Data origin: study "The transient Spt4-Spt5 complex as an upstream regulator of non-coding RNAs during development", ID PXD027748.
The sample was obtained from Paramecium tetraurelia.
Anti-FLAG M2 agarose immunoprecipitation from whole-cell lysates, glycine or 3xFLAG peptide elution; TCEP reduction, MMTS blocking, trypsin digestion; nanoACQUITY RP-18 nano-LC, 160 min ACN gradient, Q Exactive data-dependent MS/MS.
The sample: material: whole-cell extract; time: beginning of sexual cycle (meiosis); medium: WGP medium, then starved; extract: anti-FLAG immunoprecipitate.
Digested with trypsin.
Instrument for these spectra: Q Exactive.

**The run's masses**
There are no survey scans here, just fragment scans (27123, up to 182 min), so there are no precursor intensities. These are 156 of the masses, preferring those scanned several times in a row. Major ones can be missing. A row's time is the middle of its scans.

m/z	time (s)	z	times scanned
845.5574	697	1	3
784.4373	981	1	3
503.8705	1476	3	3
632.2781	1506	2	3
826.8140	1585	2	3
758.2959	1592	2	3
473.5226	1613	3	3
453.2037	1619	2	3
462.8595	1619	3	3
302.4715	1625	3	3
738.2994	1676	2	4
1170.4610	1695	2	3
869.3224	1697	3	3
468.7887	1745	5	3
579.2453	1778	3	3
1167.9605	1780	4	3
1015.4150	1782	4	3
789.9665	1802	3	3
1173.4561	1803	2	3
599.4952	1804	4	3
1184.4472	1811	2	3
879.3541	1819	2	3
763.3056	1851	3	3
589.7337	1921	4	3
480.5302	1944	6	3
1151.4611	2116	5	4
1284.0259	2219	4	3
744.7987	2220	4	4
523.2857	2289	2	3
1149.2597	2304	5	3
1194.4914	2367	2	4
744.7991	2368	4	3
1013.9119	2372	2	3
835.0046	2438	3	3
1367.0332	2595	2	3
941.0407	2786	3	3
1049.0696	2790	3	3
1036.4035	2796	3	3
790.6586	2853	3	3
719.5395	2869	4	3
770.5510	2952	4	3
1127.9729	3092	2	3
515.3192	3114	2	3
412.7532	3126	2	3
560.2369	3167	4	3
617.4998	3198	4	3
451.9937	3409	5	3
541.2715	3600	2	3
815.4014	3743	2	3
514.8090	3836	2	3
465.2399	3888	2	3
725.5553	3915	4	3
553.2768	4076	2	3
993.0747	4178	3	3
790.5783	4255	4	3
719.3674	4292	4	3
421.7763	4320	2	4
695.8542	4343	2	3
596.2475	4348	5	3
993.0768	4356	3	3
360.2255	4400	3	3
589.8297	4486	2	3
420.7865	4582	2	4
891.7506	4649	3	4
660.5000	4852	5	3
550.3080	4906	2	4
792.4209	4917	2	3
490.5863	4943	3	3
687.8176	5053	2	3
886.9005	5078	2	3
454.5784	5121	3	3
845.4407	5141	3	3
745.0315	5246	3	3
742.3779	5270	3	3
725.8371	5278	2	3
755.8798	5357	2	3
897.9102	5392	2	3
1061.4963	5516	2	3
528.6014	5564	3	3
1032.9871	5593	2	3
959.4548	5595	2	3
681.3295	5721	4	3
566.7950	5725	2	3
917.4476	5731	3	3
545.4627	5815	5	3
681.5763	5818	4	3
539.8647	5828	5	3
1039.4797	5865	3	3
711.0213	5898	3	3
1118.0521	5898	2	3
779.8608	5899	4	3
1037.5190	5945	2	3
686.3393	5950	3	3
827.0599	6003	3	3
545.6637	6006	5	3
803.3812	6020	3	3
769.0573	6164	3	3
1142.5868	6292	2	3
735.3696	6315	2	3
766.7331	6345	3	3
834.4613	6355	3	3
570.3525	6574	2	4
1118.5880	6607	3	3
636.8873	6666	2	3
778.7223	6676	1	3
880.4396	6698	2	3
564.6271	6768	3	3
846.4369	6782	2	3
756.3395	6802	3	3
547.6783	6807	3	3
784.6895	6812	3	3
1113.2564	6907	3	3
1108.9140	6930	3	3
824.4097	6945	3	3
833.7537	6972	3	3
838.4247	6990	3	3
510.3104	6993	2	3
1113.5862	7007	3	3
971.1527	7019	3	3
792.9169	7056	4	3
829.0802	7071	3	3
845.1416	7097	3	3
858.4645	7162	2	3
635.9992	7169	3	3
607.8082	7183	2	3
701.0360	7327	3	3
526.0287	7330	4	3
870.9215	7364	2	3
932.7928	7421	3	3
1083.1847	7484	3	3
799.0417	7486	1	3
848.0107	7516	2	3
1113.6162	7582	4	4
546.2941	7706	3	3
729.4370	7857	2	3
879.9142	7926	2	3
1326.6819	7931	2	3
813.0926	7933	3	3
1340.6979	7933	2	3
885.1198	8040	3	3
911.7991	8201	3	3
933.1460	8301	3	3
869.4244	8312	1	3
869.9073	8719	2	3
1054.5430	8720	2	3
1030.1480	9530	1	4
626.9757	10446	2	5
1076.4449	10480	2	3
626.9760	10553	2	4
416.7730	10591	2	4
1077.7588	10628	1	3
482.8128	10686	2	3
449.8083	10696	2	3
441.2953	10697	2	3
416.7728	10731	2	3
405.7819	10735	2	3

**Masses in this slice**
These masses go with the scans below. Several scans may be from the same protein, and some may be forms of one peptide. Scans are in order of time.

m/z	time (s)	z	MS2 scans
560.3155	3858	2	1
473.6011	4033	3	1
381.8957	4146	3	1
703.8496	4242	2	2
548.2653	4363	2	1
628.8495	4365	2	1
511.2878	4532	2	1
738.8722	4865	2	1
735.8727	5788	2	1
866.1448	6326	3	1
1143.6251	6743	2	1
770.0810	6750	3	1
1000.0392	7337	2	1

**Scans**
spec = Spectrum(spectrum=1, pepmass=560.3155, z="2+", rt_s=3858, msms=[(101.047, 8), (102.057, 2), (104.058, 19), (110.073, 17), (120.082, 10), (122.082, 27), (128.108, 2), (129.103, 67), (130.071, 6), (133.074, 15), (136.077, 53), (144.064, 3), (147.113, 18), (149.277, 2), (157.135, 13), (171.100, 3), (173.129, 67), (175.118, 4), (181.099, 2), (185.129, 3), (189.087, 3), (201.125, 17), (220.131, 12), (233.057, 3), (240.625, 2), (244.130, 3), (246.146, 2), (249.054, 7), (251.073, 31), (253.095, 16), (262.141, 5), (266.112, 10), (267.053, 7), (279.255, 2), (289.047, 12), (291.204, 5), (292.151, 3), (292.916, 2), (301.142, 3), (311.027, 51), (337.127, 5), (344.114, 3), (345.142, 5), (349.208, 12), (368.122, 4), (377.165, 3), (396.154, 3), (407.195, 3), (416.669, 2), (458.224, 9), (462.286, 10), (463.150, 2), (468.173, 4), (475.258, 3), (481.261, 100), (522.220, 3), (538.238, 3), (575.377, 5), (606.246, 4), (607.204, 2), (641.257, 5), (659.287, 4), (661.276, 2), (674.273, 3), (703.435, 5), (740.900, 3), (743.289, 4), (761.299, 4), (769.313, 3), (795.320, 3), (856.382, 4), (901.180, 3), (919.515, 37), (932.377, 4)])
Interpreted peaks: 147.113: y1 +K; 349.208: y3 +TT; 462.286: y4 +L; 575.377: y5 +L; 703.435: y6 +Q; 919.515: y8 +SE; 201.125: b2 +SI; 129.103: y1-H2O; 173.129: a2; 345.142: int. SEQ; 458.224: int. ISEQ
Proposed peptides:
#1 SISEQLLTTK: 80%

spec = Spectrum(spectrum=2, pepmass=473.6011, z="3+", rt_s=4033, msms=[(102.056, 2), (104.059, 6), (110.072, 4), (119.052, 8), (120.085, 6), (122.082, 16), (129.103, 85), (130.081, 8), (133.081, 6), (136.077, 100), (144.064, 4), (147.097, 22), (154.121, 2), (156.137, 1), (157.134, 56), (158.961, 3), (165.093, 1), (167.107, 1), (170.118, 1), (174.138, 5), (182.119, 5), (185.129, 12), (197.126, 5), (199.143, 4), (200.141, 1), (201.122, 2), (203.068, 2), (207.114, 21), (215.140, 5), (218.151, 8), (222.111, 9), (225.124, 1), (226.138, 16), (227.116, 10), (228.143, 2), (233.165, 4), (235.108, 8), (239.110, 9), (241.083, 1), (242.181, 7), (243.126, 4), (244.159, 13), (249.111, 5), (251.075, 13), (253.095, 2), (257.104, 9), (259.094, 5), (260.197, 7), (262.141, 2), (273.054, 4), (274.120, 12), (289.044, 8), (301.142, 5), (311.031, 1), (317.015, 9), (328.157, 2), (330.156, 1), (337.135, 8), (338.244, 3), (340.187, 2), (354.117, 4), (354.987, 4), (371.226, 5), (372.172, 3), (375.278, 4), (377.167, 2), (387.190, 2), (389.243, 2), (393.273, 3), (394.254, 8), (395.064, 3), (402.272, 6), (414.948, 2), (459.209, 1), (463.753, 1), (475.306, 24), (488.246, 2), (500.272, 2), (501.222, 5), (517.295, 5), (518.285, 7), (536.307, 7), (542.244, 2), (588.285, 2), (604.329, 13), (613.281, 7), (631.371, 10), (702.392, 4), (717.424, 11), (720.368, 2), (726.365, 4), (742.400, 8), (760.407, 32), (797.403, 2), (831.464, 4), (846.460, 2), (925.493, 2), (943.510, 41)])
Interpreted peaks: 218.151: y2 +AK; 402.272: y4 +AI; 517.295: y5 +D; 604.329: y6 +S; 717.424: y7 +I; 846.460: y8 +E; 943.510: y9 +P; 536.307: y10 2+ +K; 235.108: b2 +YA; 702.392: b6; 129.103: y1-H2O; 200.141: y2-H2O; 201.122: y2-NH3; 500.272: y5-NH3; 925.493: y9-H2O; 463.753: y9-NH3 2+; 207.114: a2; 340.187: int. PEI; 387.190: int. ISDA; 542.244: int. PEISD; 613.281: int. PEISDA; 102.056: Imm-E; 136.077: Imm-Y
Proposed peptides:
#1 YALKPEISDAIAK: 99%

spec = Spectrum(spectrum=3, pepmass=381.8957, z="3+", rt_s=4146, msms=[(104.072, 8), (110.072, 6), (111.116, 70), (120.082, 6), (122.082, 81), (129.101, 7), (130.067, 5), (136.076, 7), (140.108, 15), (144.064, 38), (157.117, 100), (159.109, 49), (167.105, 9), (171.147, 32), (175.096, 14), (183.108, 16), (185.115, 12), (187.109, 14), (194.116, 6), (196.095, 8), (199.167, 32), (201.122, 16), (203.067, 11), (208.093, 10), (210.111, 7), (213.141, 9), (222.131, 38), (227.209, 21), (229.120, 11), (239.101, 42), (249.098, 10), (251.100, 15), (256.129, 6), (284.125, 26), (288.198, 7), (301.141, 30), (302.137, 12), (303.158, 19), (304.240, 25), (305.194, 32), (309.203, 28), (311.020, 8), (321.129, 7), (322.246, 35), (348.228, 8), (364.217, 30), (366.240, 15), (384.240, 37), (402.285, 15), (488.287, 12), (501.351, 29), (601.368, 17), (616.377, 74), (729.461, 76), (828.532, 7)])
Interpreted peaks: none
Proposed peptides: not identified

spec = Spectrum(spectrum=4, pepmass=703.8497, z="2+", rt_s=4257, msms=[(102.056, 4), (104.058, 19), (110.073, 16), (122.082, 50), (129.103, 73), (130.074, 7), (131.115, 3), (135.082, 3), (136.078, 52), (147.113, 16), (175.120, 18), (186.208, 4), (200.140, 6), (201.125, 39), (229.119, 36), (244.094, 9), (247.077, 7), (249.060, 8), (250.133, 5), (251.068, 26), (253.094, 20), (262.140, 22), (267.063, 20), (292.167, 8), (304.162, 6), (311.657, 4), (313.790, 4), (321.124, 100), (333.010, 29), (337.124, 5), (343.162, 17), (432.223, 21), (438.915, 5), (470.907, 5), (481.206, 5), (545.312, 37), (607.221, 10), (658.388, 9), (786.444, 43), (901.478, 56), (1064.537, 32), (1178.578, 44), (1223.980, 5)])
Interpreted peaks: 175.120: y1 +R; 304.162: y2 +E; 432.223: y3 +Q; 545.312: y4 +L; 658.388: y5 +I; 786.444: y6 +Q; 901.478: y7 +D; 1064.537: y8 +Y; 1178.578: y9 +N; 229.119: b2 +VE; 343.162: b3 +N; 201.125: a2; 244.094: int. EN; 102.056: Imm-E; 136.078: Imm-Y
Proposed peptides:
#1 VENYDQILQER: 50%
#2 VENYDQLIQER: 50%
Mass alone cannot separate the I and L versions.

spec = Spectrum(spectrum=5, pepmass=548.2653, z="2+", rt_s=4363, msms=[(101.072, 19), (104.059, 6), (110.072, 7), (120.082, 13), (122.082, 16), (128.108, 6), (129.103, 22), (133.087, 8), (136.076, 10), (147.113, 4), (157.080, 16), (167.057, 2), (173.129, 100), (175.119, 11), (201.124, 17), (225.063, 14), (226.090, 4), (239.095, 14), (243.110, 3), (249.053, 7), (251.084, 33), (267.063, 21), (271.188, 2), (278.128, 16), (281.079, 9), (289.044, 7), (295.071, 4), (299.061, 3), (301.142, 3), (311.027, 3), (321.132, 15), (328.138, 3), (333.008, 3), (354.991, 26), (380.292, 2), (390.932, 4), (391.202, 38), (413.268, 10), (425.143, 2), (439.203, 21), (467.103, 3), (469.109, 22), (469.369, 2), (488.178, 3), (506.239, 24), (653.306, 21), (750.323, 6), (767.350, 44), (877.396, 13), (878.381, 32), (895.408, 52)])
Interpreted peaks: 175.119: y1 +R; 278.128: y2 +C; 506.239: y4 +DI; 653.306: y5 +F; 767.350: y6 +N; 895.408: y7 +Q; 201.124: b2 +SI; 750.323: y6-NH3; 877.396: y7-H2O; 878.381: y7-NH3; 439.203: y7-H2O 2+; 173.129: a2; 243.110: int. QN; 101.072: Imm-Q; 120.082: Imm-F
Proposed peptides:
#1 SIQNFDICR: 99%

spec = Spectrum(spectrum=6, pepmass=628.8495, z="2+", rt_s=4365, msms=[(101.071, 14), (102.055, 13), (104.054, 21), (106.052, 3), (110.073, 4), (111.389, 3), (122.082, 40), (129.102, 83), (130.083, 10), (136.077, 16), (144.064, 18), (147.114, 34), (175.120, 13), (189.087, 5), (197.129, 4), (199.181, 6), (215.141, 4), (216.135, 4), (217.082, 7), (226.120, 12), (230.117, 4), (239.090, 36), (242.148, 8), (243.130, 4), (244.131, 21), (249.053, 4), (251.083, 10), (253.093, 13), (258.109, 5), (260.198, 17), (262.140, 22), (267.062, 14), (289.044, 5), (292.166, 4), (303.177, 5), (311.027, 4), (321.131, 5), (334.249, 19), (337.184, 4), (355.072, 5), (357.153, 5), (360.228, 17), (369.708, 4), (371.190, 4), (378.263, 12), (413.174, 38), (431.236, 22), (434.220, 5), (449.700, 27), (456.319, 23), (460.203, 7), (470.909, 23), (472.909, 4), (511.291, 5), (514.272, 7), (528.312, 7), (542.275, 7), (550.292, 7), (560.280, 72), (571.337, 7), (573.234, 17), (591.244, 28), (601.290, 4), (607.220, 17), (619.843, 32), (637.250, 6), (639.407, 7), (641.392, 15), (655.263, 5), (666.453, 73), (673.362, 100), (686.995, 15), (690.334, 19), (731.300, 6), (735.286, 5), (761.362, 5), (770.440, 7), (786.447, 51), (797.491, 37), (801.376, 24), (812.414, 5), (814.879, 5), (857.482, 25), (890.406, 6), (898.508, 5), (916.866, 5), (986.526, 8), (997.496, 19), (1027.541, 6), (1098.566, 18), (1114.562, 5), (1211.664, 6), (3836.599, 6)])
Interpreted peaks: 147.114: y1 +K; 260.198: y2 +I; 456.319: y4 +PV; 666.453: y6 +PL; 797.491: y7 +M; 571.337: y10 2+ +TDK; 217.082: b2 +DT; 460.203: b4 +DK; 591.244: b5 +M; 801.376: b7 +PL; 997.496: b9 +PV; 129.102: y1-H2O; 573.234: b5-H2O; 189.087: a2; 619.843: precursor-H2O 2+; 104.054: Imm-M
Proposed peptides:
#1 DTDKMPLPVIK: 99%

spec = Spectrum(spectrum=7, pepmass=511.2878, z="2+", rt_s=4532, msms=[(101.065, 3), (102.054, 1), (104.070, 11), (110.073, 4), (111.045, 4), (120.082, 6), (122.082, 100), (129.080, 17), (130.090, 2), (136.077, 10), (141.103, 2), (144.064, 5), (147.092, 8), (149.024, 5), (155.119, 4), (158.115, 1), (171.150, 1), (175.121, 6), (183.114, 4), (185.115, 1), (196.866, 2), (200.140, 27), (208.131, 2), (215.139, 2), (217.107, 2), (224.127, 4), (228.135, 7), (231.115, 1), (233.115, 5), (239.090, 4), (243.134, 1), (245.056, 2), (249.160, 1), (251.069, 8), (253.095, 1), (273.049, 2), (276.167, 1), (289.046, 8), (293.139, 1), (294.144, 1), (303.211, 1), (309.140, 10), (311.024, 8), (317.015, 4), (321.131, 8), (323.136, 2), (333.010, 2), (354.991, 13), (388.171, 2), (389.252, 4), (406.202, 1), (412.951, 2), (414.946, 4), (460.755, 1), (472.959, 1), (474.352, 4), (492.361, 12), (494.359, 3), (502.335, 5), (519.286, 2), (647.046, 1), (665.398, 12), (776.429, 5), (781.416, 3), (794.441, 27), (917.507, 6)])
Interpreted peaks: 175.121: y1 +R; 276.167: y2 +T; 389.252: y3 +I; 502.335: y4 +L; 665.398: y5 +Y; 794.441: y6 +E; 228.135: b2 +NI; 776.429: y6-H2O; 200.140: a2; 406.202: int. IEY; 519.286: int. IEYL; 102.054: Imm-E; 136.077: Imm-Y
Proposed peptides:
#1 NIEYLITR: 99%

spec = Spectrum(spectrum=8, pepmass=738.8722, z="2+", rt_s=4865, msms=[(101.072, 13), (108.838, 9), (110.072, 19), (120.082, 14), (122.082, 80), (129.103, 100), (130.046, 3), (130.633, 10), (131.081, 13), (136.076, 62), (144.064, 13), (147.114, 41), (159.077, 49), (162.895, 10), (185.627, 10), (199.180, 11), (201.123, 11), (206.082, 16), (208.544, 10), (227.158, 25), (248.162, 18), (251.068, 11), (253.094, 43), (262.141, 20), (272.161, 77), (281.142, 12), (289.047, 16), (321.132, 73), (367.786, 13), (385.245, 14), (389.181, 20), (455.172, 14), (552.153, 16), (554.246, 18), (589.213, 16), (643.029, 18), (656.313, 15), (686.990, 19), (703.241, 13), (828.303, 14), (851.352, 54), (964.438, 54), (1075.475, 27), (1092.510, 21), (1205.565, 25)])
Interpreted peaks: 147.114: y1 +K; 248.162: y2 +T; 851.352: y7; 964.438: y8 +L; 1092.510: y9 +Q; 1205.565: y10 +L; 159.077: b2 +SA; 272.161: b3 +L; 385.245: b4 +L; 129.103: y1-H2O; 1075.475: y9-NH3; 131.081: a2; 101.072: Imm-Q
Proposed peptides:
#1 SALLQLCEQQDTK: 99%

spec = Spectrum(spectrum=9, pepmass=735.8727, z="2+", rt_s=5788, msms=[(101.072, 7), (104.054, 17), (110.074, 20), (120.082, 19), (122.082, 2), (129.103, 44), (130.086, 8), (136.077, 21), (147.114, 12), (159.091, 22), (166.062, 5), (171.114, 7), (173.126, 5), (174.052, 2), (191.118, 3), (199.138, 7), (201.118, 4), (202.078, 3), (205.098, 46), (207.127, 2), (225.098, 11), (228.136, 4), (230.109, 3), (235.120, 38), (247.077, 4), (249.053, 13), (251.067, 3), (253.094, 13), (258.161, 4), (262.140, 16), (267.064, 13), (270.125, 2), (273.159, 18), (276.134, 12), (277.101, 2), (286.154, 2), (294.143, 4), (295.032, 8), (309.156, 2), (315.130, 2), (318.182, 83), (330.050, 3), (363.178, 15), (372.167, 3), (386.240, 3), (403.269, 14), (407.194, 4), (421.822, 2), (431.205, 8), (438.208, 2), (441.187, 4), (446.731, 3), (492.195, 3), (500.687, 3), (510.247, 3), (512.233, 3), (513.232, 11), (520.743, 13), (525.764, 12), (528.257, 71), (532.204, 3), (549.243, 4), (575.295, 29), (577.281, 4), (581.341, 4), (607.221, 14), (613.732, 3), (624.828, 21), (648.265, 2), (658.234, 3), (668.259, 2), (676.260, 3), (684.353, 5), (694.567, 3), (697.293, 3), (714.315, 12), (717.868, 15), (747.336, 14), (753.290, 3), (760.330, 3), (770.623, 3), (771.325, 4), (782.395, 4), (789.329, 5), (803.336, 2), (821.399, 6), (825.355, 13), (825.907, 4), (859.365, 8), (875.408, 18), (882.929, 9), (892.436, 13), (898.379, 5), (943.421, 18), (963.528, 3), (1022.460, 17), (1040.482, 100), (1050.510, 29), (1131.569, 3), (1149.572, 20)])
Interpreted peaks: 294.143: y2 +QF; 431.205: y3 +H; 528.257: y4 +P; 714.315: y6 +GE; 943.421: y8 +TQ; 1040.482: y9 +P; 520.743: y9 2+; 577.281: y10 2+ +L; 205.098: b2 +FG; 318.182: b3 +L; 276.134: y2-H2O; 510.247: y4-H2O; 697.293: y6-NH3; 825.355: y7-NH3; 1022.460: y9-H2O; 512.233: y9-NH3 2+; 624.828: y11-H2O 2+; 171.114: int. GL; 235.120: int. PH; 315.130: int. QGE; 363.178: int. PHQ; 513.232: int. PTQGE; 101.072: Imm-Q; 110.074: Imm-H; 120.082: Imm-F
Proposed peptides:
#1 FGLLPTQGEPHQF: 99%

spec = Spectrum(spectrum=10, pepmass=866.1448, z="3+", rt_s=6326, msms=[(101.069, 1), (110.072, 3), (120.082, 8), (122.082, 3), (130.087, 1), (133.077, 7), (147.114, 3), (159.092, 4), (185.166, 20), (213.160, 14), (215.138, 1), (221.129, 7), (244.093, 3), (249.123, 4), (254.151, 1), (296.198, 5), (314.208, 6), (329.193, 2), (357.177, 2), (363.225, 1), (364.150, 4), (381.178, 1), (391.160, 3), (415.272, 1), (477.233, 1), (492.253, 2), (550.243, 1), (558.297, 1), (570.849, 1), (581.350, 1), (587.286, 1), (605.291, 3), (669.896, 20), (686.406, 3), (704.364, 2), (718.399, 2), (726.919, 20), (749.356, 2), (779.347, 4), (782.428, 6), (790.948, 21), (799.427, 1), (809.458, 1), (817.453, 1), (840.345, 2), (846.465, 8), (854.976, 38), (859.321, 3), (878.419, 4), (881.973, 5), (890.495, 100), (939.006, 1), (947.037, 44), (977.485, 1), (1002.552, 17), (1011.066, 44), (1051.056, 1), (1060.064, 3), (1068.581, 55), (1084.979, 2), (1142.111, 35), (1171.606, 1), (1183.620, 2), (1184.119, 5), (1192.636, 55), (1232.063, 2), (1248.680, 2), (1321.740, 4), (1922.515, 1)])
Interpreted peaks: 329.193: y3 +GPR; 570.849: y11 2+; 669.896: y13 2+ +PT; 726.919: y14 2+ +N; 790.948: y15 2+ +Q; 854.976: y16 2+ +Q; 890.495: y17 2+ +A; 947.037: y18 2+ +L; 1011.066: y19 2+ +Q; 1068.581: y20 2+ +D; 1142.111: y21 2+ +F; 1192.636: y22 2+ +T; 213.160: b2 +VL; 314.208: b3 +T; 704.364: b6 +FDQ; 817.453: b7 +L; 581.350: y5-NH3; 718.399: y14-NH3 2+; 782.428: y15-NH3 2+; 846.465: y16-NH3 2+; 1002.552: y19-NH3 2+; 1060.064: y20-NH3 2+; 1184.119: y22-NH3 2+; 296.198: b3-H2O; 558.297: b5-H2O; 185.166: a2; 215.138: int. LT; 221.129: int. TF-CO; 244.093: int. DQ; 249.123: int. TF; 357.177: int. DQL; 364.150: int. TFD; 391.160: int. FDQ; 477.233: int. LTFD; 120.082: Imm-F
Proposed peptides:
#1 VLTFDQLAQQNPTGTGTILLRGPR: 99%

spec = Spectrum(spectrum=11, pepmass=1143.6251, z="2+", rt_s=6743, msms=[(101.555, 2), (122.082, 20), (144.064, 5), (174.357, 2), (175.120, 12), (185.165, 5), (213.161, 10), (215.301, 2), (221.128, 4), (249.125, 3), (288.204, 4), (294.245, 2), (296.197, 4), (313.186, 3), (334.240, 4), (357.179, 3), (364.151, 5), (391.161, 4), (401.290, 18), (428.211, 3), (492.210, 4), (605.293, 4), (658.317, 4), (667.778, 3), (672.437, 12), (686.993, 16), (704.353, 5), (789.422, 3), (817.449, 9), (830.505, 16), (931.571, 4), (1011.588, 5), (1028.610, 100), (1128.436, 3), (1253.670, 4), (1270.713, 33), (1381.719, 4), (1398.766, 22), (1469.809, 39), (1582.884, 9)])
Compared with scan 10, the neutral mass is about 310.18 Da lighter. Recurring here: scan 10's b2, b6 and b7.
Interpreted peaks: 175.120: y1 +R; 288.204: y2 +L; 401.290: y3 +L; 672.437: y6 +GTI; 830.505: y8 +GT; 931.571: y9 +T; 1028.610: y10 +P; 1270.713: y12 +QN; 1398.766: y13 +Q; 1469.809: y14 +A; 1582.884: y15 +L; 213.161: b2 +VL; 704.353: b6; 817.449: b7 +L; 1011.588: y10-NH3; 1253.670: y12-NH3; 1381.719: y13-NH3; 296.197: b3-H2O; 185.165: a2; 221.128: int. TF-CO; 249.125: int. TF; 313.186: int. QLA; 357.179: int. DQL; 364.151: int. TFD; 391.161: int. FDQ; 492.210: int. TFDQ
Proposed peptides:
#1 VLTFDQLAQQNPTGTGTILLR: 99%

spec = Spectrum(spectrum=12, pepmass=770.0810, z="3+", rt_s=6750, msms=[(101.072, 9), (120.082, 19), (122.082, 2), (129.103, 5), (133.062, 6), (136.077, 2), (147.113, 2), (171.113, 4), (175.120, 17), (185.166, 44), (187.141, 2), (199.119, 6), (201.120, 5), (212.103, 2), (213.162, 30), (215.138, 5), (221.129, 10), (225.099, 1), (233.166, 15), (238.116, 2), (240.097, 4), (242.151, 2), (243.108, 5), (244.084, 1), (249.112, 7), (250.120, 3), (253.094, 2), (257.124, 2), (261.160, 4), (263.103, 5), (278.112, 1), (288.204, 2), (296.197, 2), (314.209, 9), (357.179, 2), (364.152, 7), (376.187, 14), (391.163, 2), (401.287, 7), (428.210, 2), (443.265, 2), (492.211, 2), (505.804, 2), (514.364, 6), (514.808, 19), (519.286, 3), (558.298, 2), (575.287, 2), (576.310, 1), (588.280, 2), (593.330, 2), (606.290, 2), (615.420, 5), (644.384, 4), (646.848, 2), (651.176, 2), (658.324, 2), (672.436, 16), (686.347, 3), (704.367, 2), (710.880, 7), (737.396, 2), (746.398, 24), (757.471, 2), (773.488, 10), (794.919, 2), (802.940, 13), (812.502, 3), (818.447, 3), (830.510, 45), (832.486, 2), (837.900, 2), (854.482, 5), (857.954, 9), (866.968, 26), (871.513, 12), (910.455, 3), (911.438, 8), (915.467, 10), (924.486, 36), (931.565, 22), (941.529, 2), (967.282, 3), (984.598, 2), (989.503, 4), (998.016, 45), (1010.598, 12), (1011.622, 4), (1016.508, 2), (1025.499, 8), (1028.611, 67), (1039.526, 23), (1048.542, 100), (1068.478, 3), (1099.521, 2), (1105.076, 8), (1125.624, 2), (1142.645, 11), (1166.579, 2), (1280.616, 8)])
Interpreted peaks: none
Proposed peptides: no reliable match

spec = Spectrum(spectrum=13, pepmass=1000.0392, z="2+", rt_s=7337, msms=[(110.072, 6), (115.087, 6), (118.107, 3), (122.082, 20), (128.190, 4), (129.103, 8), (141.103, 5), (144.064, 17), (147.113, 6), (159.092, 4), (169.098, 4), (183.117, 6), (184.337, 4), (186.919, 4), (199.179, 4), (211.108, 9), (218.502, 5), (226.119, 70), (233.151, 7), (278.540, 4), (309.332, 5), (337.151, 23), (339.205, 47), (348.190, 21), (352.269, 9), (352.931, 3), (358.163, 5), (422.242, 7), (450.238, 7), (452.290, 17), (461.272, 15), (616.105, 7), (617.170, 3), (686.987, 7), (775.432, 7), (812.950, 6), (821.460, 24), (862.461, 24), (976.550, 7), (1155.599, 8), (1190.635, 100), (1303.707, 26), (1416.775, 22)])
Interpreted peaks: 147.113: y1 +K; 348.190: y3 +NS; 461.272: y4 +L; 775.432: y7 +NSL; 862.461: y8 +S; 1190.635: y11 +SQL; 1303.707: y12 +I; 821.460: y15 2+ +PQL; 358.163: b3 +EVE; 129.103: y1-H2O; 812.950: y15-NH3 2+; 211.108: b2-H2O; 226.119: int. PQ; 339.205: int. PQL; 452.290: int. PQLI
Proposed peptides:
#1 EVEPQLISQLSNSLLNSK: 90%

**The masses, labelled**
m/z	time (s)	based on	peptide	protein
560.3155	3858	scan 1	SISEQLLTTK (uncertain)	RAP domain-containing protein (A0D4Q9), if the peptide is right
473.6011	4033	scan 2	YALKPEISDAIAK	fumarate hydratase (A0CXB5)
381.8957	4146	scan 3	unlabelled	-
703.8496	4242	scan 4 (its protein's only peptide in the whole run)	VENYDQILQER (I or L uncertain)	Glutathione S-transferase (A0BKY9) (rests on one peptide)
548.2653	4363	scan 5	SIQNFDICR	fumarate hydratase (A0CXB5)
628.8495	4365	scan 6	DTDKMPLPVIK	fumarate hydratase (A0CXB5)
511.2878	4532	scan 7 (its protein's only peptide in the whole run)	NIEYLITR	4Fe-4S ferredoxin-type domain-containing protein (A0DTL7) (rests on one peptide)
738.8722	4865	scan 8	SALLQLCEQQDTK	RAP domain-containing protein (A0D4Q9)
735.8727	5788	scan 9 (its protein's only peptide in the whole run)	FGLLPTQGEPHQF	Nucleolar protein 10 (A0E9C2) (rests on one peptide)
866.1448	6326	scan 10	VLTFDQLAQQNPTGTGTILLRGPR	Large ribosomal subunit protein uL15/eL18 domain-containing protein (A0DVD4)
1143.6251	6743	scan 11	VLTFDQLAQQNPTGTGTILLR	Large ribosomal subunit protein uL15/eL18 domain-containing protein (A0DVD4)
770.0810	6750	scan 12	unlabelled	-
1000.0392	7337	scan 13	EVEPQLISQLSNSLLNSK	RAP domain-containing protein (A0D4Q9)

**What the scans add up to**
- Scans 2, 5 and 6: 3 peptides of fumarate hydratase (GSPATT00011064001, A0CXB5). These scans cover residues 44-63 and 79-91 of its 484 residues.
- Scans 8 and 13: 2 peptides of RAP domain-containing protein (GSPATT00013473001, A0D4Q9). These scans cover residues 328-345 and 483-495 of its 1082 residues. Scan 1 may belong here too.
- Scans 10 and 11: 2 peptides of Large ribosomal subunit protein uL15/eL18 domain-containing protein (GSPATT00020665001, A0DVD4). These scans cover residues 143-166 of its 200 residues.